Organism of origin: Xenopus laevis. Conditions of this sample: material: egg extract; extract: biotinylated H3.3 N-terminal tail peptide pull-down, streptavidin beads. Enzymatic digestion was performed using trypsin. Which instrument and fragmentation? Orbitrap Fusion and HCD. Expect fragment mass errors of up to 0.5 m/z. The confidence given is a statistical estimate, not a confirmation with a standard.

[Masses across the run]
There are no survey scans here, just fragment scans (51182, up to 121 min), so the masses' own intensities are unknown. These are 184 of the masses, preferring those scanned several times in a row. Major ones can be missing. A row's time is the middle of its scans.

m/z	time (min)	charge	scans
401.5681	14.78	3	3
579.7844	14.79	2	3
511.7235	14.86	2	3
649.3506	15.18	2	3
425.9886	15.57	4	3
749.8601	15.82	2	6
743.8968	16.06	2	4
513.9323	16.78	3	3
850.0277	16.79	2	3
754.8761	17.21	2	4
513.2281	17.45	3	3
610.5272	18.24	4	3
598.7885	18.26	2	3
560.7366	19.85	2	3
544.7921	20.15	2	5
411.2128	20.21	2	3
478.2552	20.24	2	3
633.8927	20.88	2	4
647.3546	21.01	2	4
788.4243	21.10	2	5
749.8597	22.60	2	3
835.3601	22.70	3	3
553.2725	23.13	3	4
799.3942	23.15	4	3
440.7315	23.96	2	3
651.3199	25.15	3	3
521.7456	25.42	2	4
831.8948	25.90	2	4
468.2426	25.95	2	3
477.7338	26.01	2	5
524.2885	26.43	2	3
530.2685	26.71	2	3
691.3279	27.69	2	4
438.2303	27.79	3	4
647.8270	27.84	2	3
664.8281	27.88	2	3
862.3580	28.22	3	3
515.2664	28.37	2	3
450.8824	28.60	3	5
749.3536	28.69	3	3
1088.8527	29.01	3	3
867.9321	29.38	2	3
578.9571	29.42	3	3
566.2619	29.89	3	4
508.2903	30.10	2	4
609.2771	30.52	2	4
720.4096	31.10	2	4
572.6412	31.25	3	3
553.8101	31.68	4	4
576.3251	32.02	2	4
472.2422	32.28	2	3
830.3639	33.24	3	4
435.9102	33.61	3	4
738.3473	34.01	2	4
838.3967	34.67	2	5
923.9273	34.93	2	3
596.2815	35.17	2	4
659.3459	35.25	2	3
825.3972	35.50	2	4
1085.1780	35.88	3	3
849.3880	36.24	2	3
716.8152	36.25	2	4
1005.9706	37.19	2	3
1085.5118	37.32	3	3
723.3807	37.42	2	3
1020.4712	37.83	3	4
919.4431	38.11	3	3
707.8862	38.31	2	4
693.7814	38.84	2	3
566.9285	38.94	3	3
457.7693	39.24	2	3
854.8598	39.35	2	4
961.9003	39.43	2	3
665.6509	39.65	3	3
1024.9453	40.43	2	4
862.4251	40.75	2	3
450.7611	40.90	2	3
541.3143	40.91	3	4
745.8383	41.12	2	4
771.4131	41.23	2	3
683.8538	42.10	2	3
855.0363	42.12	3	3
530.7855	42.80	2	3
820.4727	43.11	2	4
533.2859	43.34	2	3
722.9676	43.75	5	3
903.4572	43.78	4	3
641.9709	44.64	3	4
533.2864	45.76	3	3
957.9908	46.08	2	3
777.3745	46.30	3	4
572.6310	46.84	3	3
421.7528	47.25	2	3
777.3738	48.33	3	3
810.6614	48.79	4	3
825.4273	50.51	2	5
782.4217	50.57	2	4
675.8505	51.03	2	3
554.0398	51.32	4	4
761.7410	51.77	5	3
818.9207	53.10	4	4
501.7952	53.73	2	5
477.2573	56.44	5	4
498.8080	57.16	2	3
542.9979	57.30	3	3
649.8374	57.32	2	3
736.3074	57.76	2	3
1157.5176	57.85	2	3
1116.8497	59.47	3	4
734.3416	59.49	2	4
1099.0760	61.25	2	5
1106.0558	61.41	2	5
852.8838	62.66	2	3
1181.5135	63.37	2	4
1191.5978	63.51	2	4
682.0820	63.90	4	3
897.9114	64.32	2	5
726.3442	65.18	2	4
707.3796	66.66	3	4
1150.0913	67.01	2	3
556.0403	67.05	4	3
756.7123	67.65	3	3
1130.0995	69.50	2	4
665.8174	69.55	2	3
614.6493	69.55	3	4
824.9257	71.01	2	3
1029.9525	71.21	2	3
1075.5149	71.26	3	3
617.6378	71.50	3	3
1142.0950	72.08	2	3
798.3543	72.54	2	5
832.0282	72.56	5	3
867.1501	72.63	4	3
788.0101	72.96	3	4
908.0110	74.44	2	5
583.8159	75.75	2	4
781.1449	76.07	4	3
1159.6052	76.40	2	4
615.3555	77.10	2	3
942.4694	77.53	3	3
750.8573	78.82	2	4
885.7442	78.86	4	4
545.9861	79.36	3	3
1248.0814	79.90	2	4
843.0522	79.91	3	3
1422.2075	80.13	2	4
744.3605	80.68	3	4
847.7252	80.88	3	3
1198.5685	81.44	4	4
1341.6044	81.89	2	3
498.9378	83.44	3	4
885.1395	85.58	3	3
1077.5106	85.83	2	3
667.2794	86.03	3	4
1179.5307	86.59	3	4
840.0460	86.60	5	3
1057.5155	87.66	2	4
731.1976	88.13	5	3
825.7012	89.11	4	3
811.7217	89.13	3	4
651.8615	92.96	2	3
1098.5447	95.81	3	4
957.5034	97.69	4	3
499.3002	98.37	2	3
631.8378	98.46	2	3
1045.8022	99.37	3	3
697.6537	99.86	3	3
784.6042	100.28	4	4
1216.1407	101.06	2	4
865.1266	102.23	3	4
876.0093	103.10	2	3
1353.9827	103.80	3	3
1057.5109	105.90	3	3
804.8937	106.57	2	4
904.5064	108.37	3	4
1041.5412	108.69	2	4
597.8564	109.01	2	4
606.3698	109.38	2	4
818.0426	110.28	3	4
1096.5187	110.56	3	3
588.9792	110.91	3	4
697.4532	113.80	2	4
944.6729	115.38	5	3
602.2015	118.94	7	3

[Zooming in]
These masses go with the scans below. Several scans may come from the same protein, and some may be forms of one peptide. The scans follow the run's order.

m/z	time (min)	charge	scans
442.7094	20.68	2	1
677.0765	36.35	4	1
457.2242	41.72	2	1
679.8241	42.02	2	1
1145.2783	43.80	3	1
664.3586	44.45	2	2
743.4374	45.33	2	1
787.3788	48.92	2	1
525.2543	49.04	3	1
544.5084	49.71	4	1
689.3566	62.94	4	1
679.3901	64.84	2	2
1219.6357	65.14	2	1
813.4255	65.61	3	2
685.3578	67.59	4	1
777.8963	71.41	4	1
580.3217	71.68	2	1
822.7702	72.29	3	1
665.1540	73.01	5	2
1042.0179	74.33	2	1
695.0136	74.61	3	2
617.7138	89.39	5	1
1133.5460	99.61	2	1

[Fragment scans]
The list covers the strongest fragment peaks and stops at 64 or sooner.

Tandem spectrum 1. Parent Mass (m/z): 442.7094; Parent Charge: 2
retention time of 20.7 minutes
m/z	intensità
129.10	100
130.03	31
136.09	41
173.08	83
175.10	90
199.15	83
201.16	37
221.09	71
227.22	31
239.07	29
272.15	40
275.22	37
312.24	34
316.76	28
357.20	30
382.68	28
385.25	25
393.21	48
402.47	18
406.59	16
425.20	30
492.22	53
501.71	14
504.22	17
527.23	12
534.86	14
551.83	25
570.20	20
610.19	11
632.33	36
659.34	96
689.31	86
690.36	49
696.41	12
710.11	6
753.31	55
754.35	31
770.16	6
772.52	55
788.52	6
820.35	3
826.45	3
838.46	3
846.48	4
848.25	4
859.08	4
Match: MGGM[Oxidation]VAFR (0.85)
Source protein: acetyl-CoA carboxylase (acaca.S, A0A1L8H7I7)
What each peak is:
y1	175.10
y3	393.21
y6	696.41
y7	753.31
y4 or b5	492.22
y7 13C	754.35

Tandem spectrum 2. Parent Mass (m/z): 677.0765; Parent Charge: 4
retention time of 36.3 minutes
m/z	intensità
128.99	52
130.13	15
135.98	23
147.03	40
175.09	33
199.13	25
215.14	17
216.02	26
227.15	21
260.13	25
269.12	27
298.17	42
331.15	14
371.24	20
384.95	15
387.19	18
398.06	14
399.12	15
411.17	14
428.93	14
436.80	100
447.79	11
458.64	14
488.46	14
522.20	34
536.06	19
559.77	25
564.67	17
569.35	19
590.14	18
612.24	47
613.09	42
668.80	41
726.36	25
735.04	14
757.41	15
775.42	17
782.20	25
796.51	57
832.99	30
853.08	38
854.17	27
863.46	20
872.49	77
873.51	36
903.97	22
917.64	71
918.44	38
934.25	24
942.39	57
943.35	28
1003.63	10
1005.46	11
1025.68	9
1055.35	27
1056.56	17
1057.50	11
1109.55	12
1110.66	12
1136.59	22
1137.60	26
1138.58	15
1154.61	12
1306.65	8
Match: HMEMYADKESRGGVLEPEGTVEIK (0.90)
Source protein: acetyl-CoA carboxylase (acaca.S, A0A1L8H7I7)
What each peak is:
y1	147.03
y2	260.13
y4	488.46
y7	775.42
y8	872.49
y8++	436.80
y21++	1154.61
b2	269.12
b3	398.06
b14++	796.51
b15++	853.08
b16++	917.64
b20++	1109.55
y1-H2O	128.99
y3-H2O	371.24
y7-H2O	757.41
b16+++ or b10++	612.24
immonium Y	135.98
y8 13C	873.51

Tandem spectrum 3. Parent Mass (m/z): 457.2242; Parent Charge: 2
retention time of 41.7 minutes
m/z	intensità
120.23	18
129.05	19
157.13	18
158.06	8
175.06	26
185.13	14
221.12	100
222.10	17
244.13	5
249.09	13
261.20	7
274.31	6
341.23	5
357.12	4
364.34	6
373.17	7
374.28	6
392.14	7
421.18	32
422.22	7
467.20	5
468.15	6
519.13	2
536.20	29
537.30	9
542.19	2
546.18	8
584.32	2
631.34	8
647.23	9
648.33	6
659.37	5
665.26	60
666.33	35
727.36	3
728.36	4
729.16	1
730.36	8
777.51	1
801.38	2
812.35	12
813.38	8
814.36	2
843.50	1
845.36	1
Match: TFEDFVR (0.98)
Source protein: acetyl-CoA carboxylase (acaca.S, A0A1L8H7I7)
What each peak is:
y1	175.06
y3	421.18
y4	536.20
y5	665.26
y6	812.35
b2	249.09
y1-H2O	157.13
y4-NH3	519.13
y5-H2O	647.23
a2	221.12
y3 13C	422.22
y4 13C	537.30
y6 13C	813.38

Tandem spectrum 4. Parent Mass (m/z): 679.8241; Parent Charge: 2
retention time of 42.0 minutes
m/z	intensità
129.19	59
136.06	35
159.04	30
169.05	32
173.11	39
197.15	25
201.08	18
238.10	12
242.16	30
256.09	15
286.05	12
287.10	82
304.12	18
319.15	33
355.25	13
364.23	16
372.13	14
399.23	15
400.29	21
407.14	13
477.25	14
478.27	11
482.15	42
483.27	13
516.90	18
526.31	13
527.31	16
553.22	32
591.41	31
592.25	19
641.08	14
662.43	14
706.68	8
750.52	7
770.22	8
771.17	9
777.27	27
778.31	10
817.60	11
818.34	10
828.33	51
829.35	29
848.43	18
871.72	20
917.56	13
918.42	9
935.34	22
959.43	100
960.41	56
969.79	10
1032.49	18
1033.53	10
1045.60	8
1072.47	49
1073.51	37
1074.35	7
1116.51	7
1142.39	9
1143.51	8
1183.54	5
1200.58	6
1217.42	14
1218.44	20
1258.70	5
Match: TGQIMFQAYGDK (0.99)
Source protein: acetyl-CoA carboxylase (acaca.S, A0A1L8H7I7)
What each peak is:
y3	319.15
y4	482.15
y5	553.22
y7	828.33
y8	959.43
y9	1072.47
y10	1200.58
b2	159.04
b3	287.10
b4	400.29
y10-NH3	1183.54
a4	372.13
immonium Y	136.06
y4 13C	483.27
y7 13C	829.35
y8 13C	960.41
y9 13C	1073.51

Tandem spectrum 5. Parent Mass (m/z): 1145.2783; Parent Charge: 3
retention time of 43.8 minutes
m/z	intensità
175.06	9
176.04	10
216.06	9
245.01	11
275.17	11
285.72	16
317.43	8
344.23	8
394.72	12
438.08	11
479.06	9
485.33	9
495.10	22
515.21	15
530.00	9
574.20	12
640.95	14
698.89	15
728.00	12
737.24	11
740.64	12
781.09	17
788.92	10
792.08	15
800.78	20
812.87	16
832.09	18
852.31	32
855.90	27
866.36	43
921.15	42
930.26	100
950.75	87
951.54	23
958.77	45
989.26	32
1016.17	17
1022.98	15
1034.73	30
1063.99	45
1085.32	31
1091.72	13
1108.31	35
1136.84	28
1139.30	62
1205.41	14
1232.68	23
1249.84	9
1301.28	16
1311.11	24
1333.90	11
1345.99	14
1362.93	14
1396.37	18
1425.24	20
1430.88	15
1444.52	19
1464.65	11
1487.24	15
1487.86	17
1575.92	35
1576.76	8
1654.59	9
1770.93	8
Match: LQLDDPSRVQQAELHKGPLPQIHSTALQGEK (0.90)
Source protein: acetyl-CoA carboxylase (acaca.S, A0A1L8H7I7)
What each peak is:
y5	574.20
y15	1575.92
y16++	852.31
y17++	921.15
y26++	1425.24
y26+++	950.75
y27+++	989.26
b11++	640.95
b15++	866.36
b16++	930.26
b17++	958.77
b19++	1063.99
b22++	1232.68
b23++	1301.28
b26++	1430.88
b27++	1487.24
b28+++	1034.73
precursor-H2O+++	1139.30

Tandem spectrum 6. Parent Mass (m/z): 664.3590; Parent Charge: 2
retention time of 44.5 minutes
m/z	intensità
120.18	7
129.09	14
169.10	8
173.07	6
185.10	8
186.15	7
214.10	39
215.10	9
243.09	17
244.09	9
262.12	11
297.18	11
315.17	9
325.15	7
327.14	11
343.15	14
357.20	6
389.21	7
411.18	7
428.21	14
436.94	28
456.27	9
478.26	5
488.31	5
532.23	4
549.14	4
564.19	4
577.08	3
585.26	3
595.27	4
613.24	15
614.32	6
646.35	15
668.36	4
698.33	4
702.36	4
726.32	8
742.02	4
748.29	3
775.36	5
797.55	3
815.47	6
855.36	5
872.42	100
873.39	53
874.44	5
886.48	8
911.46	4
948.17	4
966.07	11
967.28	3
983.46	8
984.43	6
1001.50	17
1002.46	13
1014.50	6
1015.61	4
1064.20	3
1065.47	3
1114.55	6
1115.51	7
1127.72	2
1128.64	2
Compared with scan 2, the neutral mass is about 1377.57 Da lighter. Shared peaks include that scan's y4, y7, y8 and y8++.
Match: GGVLEPEGTVEIK (0.99)
Source protein: acetyl-CoA carboxylase (acaca.S, A0A1L8H7I7)
What each peak is:
y3	389.21
y4	488.31
y6	646.35
y7	775.36
y8	872.42
y8++	436.94
y9	1001.50
y10	1114.55
b3	214.10
b4	327.14
b5	456.27
y1-H2O	129.09
y2-NH3	243.09
y8-NH3	855.36
y9-H2O	983.46
a5	428.21
a10	911.46
y8 13C	873.39
y9 13C	1002.46

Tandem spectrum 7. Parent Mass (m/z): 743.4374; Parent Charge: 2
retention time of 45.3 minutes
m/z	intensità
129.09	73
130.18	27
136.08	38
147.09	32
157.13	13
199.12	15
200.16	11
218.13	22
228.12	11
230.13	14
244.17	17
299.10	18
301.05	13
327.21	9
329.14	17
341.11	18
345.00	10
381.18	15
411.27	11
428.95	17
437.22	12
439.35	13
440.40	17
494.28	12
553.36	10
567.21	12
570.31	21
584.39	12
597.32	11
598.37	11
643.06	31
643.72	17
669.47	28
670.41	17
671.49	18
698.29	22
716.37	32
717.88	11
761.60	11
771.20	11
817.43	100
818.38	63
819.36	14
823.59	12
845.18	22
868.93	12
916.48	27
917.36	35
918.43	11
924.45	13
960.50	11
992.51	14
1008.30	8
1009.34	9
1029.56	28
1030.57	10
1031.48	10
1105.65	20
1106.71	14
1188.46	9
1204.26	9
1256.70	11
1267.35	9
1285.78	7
Match: KTNLIVPPEIYAK (0.99)
Source protein: acetyl-CoA carboxylase (acaca.S, A0A1L8H7I7)
What each peak is:
y1	147.09
y2	218.13
y3	381.18
y4	494.28
y7	817.43
y8	916.48
y9	1029.56
y11	1256.70
b2	230.13
b5	570.31
b6	669.47
b9	992.51
b10	1105.65
y1-H2O	129.09
b3-NH3	327.21
b5-NH3	553.36
immonium Y	136.08
y7 13C	818.38
y9 13C	1030.57
b10 13C	1106.71

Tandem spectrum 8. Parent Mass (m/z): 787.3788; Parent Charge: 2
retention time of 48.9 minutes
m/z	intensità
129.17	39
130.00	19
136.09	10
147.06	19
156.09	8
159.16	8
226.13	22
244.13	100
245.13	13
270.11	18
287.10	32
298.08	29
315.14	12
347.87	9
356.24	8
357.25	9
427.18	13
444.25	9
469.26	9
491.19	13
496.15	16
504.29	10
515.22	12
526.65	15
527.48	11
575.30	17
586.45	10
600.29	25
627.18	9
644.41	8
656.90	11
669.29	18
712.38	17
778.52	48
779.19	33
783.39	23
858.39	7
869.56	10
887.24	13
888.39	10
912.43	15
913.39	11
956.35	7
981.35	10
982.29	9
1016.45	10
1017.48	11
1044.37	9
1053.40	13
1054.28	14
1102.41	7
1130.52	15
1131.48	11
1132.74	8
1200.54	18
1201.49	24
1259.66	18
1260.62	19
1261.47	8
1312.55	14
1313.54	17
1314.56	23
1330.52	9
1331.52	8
Match: QWESMEAHAFLPK (0.99)
Source protein: acetyl-CoA carboxylase (acaca.S, A0A1L8H7I7)
What each peak is:
y1	147.06
y2	244.13
y3	357.25
y4	504.29
y5	575.30
y6	712.38
y7	783.39
y8	912.43
y10	1130.52
y11	1259.66
b2	315.14
b3	444.25
b11	1330.52
y1-H2O	129.17
y2-H2O	226.13
b2-NH3	298.08
b3-NH3	427.18
b8-H2O	981.35
b9-NH3	1053.40
b11-H2O	1312.55
b11-NH3	1313.54
a2	287.10
precursor-H2O++	778.52
precursor-NH3++	779.19
immonium W	159.16
y8 13C	913.39
y10 13C	1131.48
b11 13C	1331.52

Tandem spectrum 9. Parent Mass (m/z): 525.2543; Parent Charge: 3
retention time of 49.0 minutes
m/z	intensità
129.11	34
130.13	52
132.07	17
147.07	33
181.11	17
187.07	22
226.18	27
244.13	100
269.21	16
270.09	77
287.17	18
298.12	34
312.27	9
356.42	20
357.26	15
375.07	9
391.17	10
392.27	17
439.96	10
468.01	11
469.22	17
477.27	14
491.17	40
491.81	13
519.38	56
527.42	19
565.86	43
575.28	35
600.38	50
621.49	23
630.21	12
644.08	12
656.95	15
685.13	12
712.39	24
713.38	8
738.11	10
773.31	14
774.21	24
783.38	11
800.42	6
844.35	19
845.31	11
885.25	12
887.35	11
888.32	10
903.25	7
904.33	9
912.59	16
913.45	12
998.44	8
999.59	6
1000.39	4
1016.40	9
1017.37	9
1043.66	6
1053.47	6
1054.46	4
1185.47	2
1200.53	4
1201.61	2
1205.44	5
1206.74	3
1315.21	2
The same neutral mass as scan 8, in a different charge state and at about the same time. Recurring here: scan 8's y1, y2, y3, y5, y6, y7 and y8.
Match: QWESMEAHAFLPK (0.99)
Source protein: acetyl-CoA carboxylase (acaca.S, A0A1L8H7I7)
What each peak is:
y1	147.07
y2	244.13
y3	357.26
y5	575.28
y6	712.39
y7	783.38
y7++	392.27
y8	912.59
y9	1043.66
y10++	565.86
y11++	630.21
y1-H2O	129.11
y2-H2O	226.18
y11-H2O++	621.49
b2-NH3	298.12
b6-H2O	773.31
b6-NH3	774.21
b8-H2O++	491.17
b9-NH3	1053.47
b10-NH3	1200.53
b10-H2O++	600.38
b11-H2O++	656.95
a2	287.17
precursor-H2O+++	519.38
y6 13C	713.38
b9-NH3 13C	1054.46
b10-NH3 13C	1201.61

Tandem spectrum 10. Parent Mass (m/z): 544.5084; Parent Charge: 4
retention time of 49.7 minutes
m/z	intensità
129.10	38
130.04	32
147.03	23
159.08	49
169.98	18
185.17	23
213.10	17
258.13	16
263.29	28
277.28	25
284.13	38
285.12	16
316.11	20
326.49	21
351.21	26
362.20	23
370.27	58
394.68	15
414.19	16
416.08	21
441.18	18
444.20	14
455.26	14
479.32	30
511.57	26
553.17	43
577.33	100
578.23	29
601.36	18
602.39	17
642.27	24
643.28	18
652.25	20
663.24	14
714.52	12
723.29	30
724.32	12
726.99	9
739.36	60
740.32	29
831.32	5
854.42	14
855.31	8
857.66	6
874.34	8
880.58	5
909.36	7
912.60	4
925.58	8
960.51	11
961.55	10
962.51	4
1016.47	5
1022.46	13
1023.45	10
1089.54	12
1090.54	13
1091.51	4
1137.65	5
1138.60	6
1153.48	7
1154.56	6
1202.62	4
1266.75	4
Match: HMFHVAWEDPADPYKGFK (0.99)
Source protein: acetyl-CoA carboxylase (acaca.S, A0A1L8H7I7)
What each peak is:
y1	147.03
y3	351.21
y4	479.32
y5	642.27
y6	739.36
y6++	370.27
y7	854.42
y8	925.58
y9	1022.46
y10	1137.65
y11	1266.75
y12++	726.99
y15++	880.58
b3	416.08
b4	553.17
b4++	277.28
b5	652.25
b6	723.29
b6++	362.20
b7	909.36
b7++	455.26
b9	1153.48
b9++	577.33
b11+++	441.18
y1-H2O	129.10
immonium W	159.08
b6 13C	724.32
y6 13C	740.32
y7 13C	855.31
y9 13C	1023.45
b9 13C	1154.56

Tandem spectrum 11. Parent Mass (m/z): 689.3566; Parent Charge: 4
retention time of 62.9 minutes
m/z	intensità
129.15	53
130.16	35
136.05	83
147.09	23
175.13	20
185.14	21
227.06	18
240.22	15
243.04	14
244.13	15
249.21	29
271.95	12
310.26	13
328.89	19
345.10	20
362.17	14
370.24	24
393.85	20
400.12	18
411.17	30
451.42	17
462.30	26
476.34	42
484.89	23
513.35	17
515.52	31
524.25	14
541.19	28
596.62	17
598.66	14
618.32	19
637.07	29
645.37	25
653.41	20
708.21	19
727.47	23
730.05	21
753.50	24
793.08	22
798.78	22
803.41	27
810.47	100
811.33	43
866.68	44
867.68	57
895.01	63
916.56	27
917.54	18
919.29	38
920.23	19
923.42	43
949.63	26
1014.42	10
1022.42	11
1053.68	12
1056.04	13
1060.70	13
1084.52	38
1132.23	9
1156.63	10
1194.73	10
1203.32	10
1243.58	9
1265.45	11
Match: M[Oxidation]TLKSPEYPDGRDIIVIGNDITYK (0.99)
Source protein: acetyl-CoA carboxylase (acaca.S, A0A1L8H7I7)
What each peak is:
y1	147.09
y2	310.26
y3	411.17
y4	524.25
y6	753.50
y7	810.47
y8	923.42
y9	1022.42
y16++	895.01
y21+++	798.78
b2	249.21
b3	362.17
b7	803.41
b11++	618.32
b15++	866.68
b16++	916.56
y1-H2O	129.15
y8++ or a4	462.30
immonium Y	136.05
y7 13C	811.33

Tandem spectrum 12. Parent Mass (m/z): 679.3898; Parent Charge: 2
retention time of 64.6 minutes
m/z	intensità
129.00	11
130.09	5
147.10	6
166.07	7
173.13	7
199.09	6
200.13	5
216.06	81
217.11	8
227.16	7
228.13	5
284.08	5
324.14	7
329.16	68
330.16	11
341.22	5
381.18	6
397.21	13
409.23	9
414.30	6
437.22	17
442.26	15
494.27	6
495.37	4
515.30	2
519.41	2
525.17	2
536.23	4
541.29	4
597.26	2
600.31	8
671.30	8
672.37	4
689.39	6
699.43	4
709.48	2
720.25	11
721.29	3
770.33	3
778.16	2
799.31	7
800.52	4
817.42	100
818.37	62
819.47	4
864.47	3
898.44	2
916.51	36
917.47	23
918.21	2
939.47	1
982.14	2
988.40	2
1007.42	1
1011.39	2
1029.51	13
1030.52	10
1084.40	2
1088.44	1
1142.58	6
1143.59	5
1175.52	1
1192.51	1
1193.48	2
Relative to scan 7, the neutral mass is about 128.10 Da lighter. Recurring here: that scan's y1, y3, y4, y7, y8 and y9. Moved by the same mass: scan 7's b5 to 442.26 (b4 here), b6 to 541.29 (b5 here), b9 to 864.47 (b8 here).
Match: TNLIVPPEIYAK (0.99)
Source protein: acetyl-CoA carboxylase (acaca.S, A0A1L8H7I7)
What each peak is:
y1	147.10
y3	381.18
y4	494.27
y6	720.25
y7	817.42
y7++	409.23
y8	916.51
y9	1029.51
y10	1142.58
b2	216.06
b3	329.16
b4	442.26
b5	541.29
b8	864.47
y1-H2O	129.00
y7-H2O	799.31
y8-H2O	898.44
b2-NH3	199.09
a4	414.30
precursor-NH3++	671.30
y6 13C	721.29
y7 13C	818.37
y8 13C	917.47
y9 13C	1030.52
y10 13C	1143.59

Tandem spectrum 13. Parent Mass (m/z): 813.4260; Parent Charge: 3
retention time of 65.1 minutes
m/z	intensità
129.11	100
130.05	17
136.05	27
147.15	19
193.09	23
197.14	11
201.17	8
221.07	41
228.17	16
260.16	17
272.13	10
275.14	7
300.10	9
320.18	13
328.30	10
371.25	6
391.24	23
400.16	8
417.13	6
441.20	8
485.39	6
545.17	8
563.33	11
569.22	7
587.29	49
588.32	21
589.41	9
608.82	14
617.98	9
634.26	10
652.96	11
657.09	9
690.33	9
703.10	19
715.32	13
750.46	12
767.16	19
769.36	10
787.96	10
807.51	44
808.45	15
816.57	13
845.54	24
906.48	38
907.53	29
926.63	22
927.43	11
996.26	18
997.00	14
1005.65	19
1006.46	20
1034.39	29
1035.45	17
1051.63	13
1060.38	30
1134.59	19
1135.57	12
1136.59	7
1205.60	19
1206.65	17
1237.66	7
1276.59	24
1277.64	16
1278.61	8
Match: GYVKDADDGLKAAEVVGYPVMIK (0.99)
Source protein: acetyl-CoA carboxylase (acaca.S, A0A1L8H7I7)
What each peak is:
y1	147.15
y2	260.16
y3	391.24
y5	587.29
y6	750.46
y8	906.48
y9	1005.65
y10	1134.59
y11	1205.60
y12	1276.59
y13++	703.10
y15++	787.96
y16++	845.54
y19++	996.26
y20++	1060.38
b2	221.07
b3	320.18
b5	563.33
b6	634.26
b10	1034.39
b13++	652.96
b15++	767.16
b16++	816.57
b18++	926.63
y1-H2O	129.11
y5-H2O	569.22
a2	193.09
a10	1006.46
immonium Y	136.05
y5 13C	588.32
b10 13C	1035.45
y10 13C	1135.57
y11 13C	1206.65
y12 13C	1277.64

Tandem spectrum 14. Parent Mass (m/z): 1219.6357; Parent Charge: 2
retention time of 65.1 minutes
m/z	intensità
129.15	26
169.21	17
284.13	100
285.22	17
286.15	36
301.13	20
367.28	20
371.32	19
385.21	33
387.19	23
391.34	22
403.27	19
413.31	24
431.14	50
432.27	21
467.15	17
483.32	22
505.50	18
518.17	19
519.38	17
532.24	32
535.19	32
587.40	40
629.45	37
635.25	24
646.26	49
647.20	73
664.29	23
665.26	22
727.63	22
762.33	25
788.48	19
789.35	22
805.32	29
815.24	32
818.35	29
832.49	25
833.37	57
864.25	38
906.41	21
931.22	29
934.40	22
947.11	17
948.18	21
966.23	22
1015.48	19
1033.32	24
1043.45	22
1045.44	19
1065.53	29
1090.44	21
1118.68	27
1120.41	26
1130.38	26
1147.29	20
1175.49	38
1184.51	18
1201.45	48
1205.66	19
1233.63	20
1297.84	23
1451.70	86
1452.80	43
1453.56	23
Same neutral mass as scan 13, at another charge and at about the same time. The peaks in common include scan 13's y3, y5, y8 and y11.
Match: GYVKDADDGLKAAEVVGYPVMIK (0.90)
Source protein: acetyl-CoA carboxylase (acaca.S, A0A1L8H7I7)
What each peak is:
y3	391.34
y5	587.40
y8	906.41
y11	1205.66
b8	864.25
b12	1233.63
y1-H2O	129.15
y7-H2O	789.35
b4-NH3	431.14
a5	535.19
b4-NH3 13C	432.27

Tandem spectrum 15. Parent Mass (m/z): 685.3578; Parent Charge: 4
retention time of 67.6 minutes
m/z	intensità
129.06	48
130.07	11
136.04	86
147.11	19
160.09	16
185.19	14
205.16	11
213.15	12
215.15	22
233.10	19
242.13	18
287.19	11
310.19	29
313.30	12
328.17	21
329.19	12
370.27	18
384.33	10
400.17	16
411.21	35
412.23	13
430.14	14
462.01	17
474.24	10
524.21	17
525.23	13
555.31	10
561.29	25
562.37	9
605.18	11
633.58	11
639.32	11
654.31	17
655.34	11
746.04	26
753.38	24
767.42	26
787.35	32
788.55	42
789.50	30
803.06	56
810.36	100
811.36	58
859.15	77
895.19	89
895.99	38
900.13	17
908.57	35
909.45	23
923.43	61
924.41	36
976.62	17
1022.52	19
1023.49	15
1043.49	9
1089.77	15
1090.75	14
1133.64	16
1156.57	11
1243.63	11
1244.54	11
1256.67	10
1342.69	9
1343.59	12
Compared with scan 11, the neutral mass is about 16.00 Da lighter. Shared peaks include that scan's y1, y2, y3, y6, y7, y8, y9 and y16++. Shifted by that mass, divided by the ion's charge: that scan's b2 to 233.10, b7 to 787.35, b15++ to 859.15, b16++ to 908.57.
Match: MTLKSPEYPDGRDIIVIGNDITYK (0.99)
Source protein: acetyl-CoA carboxylase (acaca.S, A0A1L8H7I7)
What each peak is:
y1	147.11
y2	310.19
y3	411.21
y5	639.32
y6	753.38
y7	810.36
y8	923.43
y9	1022.52
y16++	895.19
y17++	976.62
y19++	1089.77
b2	233.10
b4	474.24
b5	561.29
b7	787.35
b13++	746.04
b15++	859.15
b16++	908.57
y1-H2O	129.06
b2-H2O	215.15
b3-H2O	328.17
a2	205.16
y4 or b9++	524.21
immonium Y	136.04
y3 13C	412.23
b5 13C	562.37
y7 13C	811.36
y8 13C	924.41
y9 13C	1023.49

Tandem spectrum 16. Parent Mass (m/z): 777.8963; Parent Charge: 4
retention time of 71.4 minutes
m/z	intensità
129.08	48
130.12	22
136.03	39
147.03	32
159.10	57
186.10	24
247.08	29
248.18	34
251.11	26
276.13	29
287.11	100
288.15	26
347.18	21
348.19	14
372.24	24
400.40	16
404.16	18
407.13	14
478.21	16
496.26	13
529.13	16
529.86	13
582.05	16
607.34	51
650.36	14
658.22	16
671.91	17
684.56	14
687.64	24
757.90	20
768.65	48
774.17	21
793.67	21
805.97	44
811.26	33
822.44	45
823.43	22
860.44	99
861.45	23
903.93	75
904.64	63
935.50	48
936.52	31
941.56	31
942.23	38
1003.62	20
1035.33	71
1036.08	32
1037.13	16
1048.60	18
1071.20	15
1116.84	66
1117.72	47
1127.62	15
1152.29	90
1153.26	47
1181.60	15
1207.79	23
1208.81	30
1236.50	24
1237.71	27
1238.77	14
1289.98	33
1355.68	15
Match: TGQIMFQAYGDKQGPLHGMLINTPYVTK (0.99)
Source protein: acetyl-CoA carboxylase (acaca.S, A0A1L8H7I7)
What each peak is:
y1	147.03
y2	248.18
y3	347.18
y5	607.34
y7	822.44
y8	935.50
y9	1048.60
y19++	1035.33
y20++	1116.84
y21++	1152.29
y21+++	768.65
y22+++	811.26
y23++	1289.98
y24+++	903.93
y25+++	941.56
b2	159.10
b3	287.11
y1-H2O	129.08
a4	372.24
a6	650.36
y12++ or b19+++	687.64
y12-H2O or y24++	1355.68
immonium Y	136.03
y7 13C	823.43
y8 13C	936.52

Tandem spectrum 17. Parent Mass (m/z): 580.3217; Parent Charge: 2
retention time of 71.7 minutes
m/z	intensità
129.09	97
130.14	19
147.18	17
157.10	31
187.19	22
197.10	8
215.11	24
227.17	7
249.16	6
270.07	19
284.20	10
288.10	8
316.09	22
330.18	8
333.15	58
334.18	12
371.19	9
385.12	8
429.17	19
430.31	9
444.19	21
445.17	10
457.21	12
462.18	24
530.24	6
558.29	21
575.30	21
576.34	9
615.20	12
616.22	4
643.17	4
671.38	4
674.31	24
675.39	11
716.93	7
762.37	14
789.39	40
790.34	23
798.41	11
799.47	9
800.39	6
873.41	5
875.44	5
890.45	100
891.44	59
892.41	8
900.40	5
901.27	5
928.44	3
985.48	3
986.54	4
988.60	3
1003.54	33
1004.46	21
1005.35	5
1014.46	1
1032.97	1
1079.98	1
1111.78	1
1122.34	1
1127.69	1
Match: GVITDVIEWK (0.99)
Source protein: a variant or close relative of acetyl-CoA carboxylase (acaca.S, A0A1L8H7I7)
What each peak is:
y1	147.18
y2	333.15
y3	462.18
y4	575.30
y5	674.31
y6	789.39
y7	890.45
y8	1003.54
b2	157.10
b3	270.07
b4	371.19
y2-NH3	316.09
y3-H2O	444.19
y4-NH3	558.29
y7-NH3	873.41
y8-NH3	986.54
a2	129.09
y4 13C	576.34
y5 13C	675.39
y6 13C	790.34
y7 13C	891.44
y8 13C	1004.46

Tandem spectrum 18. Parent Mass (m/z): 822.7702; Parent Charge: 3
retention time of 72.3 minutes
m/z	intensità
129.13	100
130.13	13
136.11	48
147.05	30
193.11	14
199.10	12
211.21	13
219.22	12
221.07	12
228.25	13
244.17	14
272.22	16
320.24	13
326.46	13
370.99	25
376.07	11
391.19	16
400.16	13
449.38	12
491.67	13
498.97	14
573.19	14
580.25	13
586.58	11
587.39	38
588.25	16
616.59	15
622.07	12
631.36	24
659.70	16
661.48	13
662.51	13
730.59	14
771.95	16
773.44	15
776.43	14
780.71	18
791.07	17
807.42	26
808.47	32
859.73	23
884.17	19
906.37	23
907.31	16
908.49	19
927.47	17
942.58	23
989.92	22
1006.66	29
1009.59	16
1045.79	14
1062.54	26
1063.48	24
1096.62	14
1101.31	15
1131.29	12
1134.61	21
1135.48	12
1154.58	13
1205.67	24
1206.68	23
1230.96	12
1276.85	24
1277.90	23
Match: GYVKDVDDGLKAAEVVGYPVMIK (0.99)
Source protein: a variant or close relative of acetyl-CoA carboxylase (acaca.S, A0A1L8H7I7)
What each peak is:
y1	147.05
y3	391.19
y5	587.39
y7	807.42
y8	906.37
y10	1134.61
y11	1205.67
b2	221.07
b3	320.24
b10	1062.54
b12++	631.36
y1-H2O	129.13
b15-H2O++	771.95
a2	193.11
immonium Y	136.11
y5 13C	588.25
y8 13C	907.31
y10 13C	1135.48
y11 13C	1206.68

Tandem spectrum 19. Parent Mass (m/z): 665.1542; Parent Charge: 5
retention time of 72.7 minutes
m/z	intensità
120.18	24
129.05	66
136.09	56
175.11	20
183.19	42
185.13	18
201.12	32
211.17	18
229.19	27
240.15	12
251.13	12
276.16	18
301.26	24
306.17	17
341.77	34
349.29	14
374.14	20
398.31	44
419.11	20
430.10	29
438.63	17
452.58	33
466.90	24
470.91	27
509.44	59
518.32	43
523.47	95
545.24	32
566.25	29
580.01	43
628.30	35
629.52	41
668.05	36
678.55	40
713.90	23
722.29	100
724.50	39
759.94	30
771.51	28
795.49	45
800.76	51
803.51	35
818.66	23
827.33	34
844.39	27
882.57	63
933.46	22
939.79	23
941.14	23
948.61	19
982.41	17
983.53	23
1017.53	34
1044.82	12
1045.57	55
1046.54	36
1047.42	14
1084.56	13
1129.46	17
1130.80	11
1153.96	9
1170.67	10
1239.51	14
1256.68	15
Match: LKEREEFLLPIYHQVAVQFADLHDTPGR (0.50) or LKEREEFLIPIYHQVAVQFADLHDTPGR (0.50)
These differ only by I and L, which have the same mass.
Source protein: acetyl-CoA carboxylase (acaca.S, A0A1L8H7I7)
What each peak is, assuming the first:
y1	175.11
y4	430.10
y5	545.24
y6++	341.77
y7	795.49
y7++	398.31
y11	1256.68
y12++	678.55
y13++	713.90
y15++	827.33
y19+++	722.29
y20+++	759.94
b7++	466.90
b8	1045.57
b8++	523.47
b9++	580.01
b15++	948.61
y11-NH3	1239.51
y15-H2O++	818.66
b15-H2O++	939.79
y14+++ or b4-H2O	509.44
immonium F	120.18
immonium Y	136.09
b8 13C	1046.54

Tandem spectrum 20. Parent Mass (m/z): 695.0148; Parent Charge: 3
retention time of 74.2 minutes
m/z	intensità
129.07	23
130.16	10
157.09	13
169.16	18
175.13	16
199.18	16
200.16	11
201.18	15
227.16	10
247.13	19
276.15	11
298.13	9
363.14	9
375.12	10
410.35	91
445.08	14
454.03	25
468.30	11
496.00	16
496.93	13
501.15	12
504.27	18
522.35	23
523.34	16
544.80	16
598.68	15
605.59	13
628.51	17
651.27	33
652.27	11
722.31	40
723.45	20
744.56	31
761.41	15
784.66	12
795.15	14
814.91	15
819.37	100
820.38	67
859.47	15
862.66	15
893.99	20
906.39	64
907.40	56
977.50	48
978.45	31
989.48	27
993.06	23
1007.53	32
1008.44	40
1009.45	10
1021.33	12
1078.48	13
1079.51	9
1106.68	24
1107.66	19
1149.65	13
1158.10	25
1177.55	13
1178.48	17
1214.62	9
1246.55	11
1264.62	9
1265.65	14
Match: MDLQRDFTVASPAEFVTR (0.99)
Source protein: acetyl-CoA carboxylase (acaca.S, A0A1L8H7I7)
What each peak is:
y1	175.13
y2	276.15
y3	375.12
y4	522.35
y5	651.27
y6	722.31
y7	819.37
y7++	410.35
y9	977.50
y15++	862.66
b2	247.13
b8	1007.53
b9	1106.68
b11	1264.62
y1-H2O	157.09
b8-H2O	989.48
b9-H2O++	544.80
b11-H2O	1246.55
b7++ or y8++	454.03
b8++ or y4-H2O	504.27
y8 or b7	906.39
b10 or y11	1177.55
y5 13C	652.27
y6 13C	723.45
y7 13C	820.38
y9 13C	978.45
b9 13C	1107.66

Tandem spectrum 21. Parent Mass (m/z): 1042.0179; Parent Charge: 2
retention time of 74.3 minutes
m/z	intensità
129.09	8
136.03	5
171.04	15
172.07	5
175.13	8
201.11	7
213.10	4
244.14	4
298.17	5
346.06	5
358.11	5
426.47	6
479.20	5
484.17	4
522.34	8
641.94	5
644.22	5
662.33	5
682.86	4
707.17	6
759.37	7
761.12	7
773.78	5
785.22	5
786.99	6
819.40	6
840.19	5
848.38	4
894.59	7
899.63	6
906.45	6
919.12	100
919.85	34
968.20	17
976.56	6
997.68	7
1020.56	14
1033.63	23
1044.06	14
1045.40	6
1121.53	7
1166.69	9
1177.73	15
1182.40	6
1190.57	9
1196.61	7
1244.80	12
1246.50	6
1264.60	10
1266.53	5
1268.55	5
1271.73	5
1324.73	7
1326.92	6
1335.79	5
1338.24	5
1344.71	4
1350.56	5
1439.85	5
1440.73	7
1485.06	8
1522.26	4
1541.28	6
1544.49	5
The same neutral mass as scan 20, at another charge and at about the same time. The peaks in common include that scan's b11, y1, y4 and y7.
Match: MDLQRDFTVASPAEFVTR (0.99)
Source protein: acetyl-CoA carboxylase (acaca.S, A0A1L8H7I7)
What each peak is:
y1	175.13
y4	522.34
y7	819.40
y11	1177.73
y12	1324.73
y13	1439.85
y16++	919.12
y17++	976.56
b5	644.22
b6	759.37
b11	1264.60
b12-NH3	1344.71

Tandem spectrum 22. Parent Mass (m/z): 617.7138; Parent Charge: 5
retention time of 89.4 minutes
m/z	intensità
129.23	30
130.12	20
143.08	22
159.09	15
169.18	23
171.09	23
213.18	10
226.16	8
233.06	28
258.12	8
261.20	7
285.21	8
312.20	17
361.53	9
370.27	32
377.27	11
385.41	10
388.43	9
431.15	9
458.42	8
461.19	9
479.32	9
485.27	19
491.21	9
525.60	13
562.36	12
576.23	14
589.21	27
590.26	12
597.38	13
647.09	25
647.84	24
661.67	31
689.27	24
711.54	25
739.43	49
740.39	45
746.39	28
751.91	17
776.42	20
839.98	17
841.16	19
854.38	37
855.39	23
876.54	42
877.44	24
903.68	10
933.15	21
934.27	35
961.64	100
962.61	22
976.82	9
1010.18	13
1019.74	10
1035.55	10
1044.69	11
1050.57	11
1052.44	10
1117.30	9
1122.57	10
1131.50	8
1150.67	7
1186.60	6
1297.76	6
Match: IGLAEEIRHMFHVAWEDPVDPYKGFK (0.99)
Source protein: a variant or close relative of acetyl-CoA carboxylase (acaca.S, A0A1L8H7I7)
What each peak is:
y4	479.32
y6	739.43
y6++	370.27
y7	854.38
y9	1050.57
y13++	776.42
b2	171.09
b9	1019.74
b10	1150.67
b11	1297.76
b18+++	711.54
y4-H2O	461.19
a2	143.08
a10	1122.57
immonium W	159.09
y7 13C	855.39

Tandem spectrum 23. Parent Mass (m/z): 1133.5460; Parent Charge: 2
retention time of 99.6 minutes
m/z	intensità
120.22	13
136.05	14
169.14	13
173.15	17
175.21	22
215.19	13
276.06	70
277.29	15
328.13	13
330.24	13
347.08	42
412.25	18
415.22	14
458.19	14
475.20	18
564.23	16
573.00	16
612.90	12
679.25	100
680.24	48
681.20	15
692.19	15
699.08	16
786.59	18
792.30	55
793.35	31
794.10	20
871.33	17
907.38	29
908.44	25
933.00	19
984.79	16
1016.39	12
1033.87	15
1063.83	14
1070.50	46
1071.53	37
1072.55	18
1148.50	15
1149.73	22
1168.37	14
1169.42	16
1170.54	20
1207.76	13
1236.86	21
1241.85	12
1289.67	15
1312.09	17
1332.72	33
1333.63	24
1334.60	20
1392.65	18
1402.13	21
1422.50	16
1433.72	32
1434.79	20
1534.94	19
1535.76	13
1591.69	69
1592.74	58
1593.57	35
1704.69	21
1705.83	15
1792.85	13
Match: FQAQSLGTTYVYDIPEMFR (0.99)
Source protein: acetyl-CoA carboxylase (acaca.S, A0A1L8H7I7)
What each peak is:
y1	175.21
y5	679.25
y6	792.30
y7	907.38
y8	1070.50
y9	1169.42
y10	1332.72
y11	1433.72
y13	1591.69
y14	1704.69
b2	276.06
b3	347.08
b4	475.20
y4-H2O	564.23
b3-NH3	330.24
b4-NH3	458.19
immonium Y	136.05
y5 13C	680.24
y6 13C	793.35
y8 13C	1071.53
y10 13C	1333.63
y11 13C	1434.79
y13 13C	1592.74
y14 13C	1705.83

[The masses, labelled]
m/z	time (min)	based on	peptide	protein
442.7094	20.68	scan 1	MGGM[Oxidation]VAFR	acaca.S
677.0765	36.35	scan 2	HMEMYADKESRGGVLEPEGTVEIK	acaca.S
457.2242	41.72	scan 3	TFEDFVR	acaca.S
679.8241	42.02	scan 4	TGQIMFQAYGDK	acaca.S
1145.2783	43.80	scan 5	LQLDDPSRVQQAELHKGPLPQIHSTALQGEK	acaca.S
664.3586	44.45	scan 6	GGVLEPEGTVEIK	acaca.S
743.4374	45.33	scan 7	KTNLIVPPEIYAK	acaca.S
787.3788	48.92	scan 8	QWESMEAHAFLPK	acaca.S
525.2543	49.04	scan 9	QWESMEAHAFLPK	acaca.S
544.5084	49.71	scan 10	HMFHVAWEDPADPYKGFK	acaca.S
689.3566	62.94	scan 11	M[Oxidation]TLKSPEYPDGRDIIVIGNDITYK	acaca.S
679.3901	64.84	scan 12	TNLIVPPEIYAK	acaca.S
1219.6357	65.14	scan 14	GYVKDADDGLKAAEVVGYPVMIK	acaca.S
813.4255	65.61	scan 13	GYVKDADDGLKAAEVVGYPVMIK	acaca.S
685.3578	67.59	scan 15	MTLKSPEYPDGRDIIVIGNDITYK	acaca.S
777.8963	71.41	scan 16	TGQIMFQAYGDKQGPLHGMLINTPYVTK	acaca.S
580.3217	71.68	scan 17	GVITDVIEWK	a variant or close relative of acaca.S
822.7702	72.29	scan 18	GYVKDVDDGLKAAEVVGYPVMIK	a variant or close relative of acaca.S
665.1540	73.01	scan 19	LKEREEFLLPIYHQVAVQFADLHDTPGR (I or L uncertain)	acaca.S
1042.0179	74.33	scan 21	MDLQRDFTVASPAEFVTR	acaca.S
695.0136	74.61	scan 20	MDLQRDFTVASPAEFVTR	acaca.S
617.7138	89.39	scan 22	IGLAEEIRHMFHVAWEDPVDPYKGFK	a variant or close relative of acaca.S
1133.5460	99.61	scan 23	FQAQSLGTTYVYDIPEMFR	acaca.S

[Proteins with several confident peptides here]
- Scans 1, 2, 3, 4, 5, 6, 7, 8, 9, 10, 11, 12, 13, 14, 15, 16, 17, 18, 19, 20, 21, 22 and 23: 19 peptides of acetyl-CoA carboxylase (acaca.S, A0A1L8H7I7) or of its close relatives.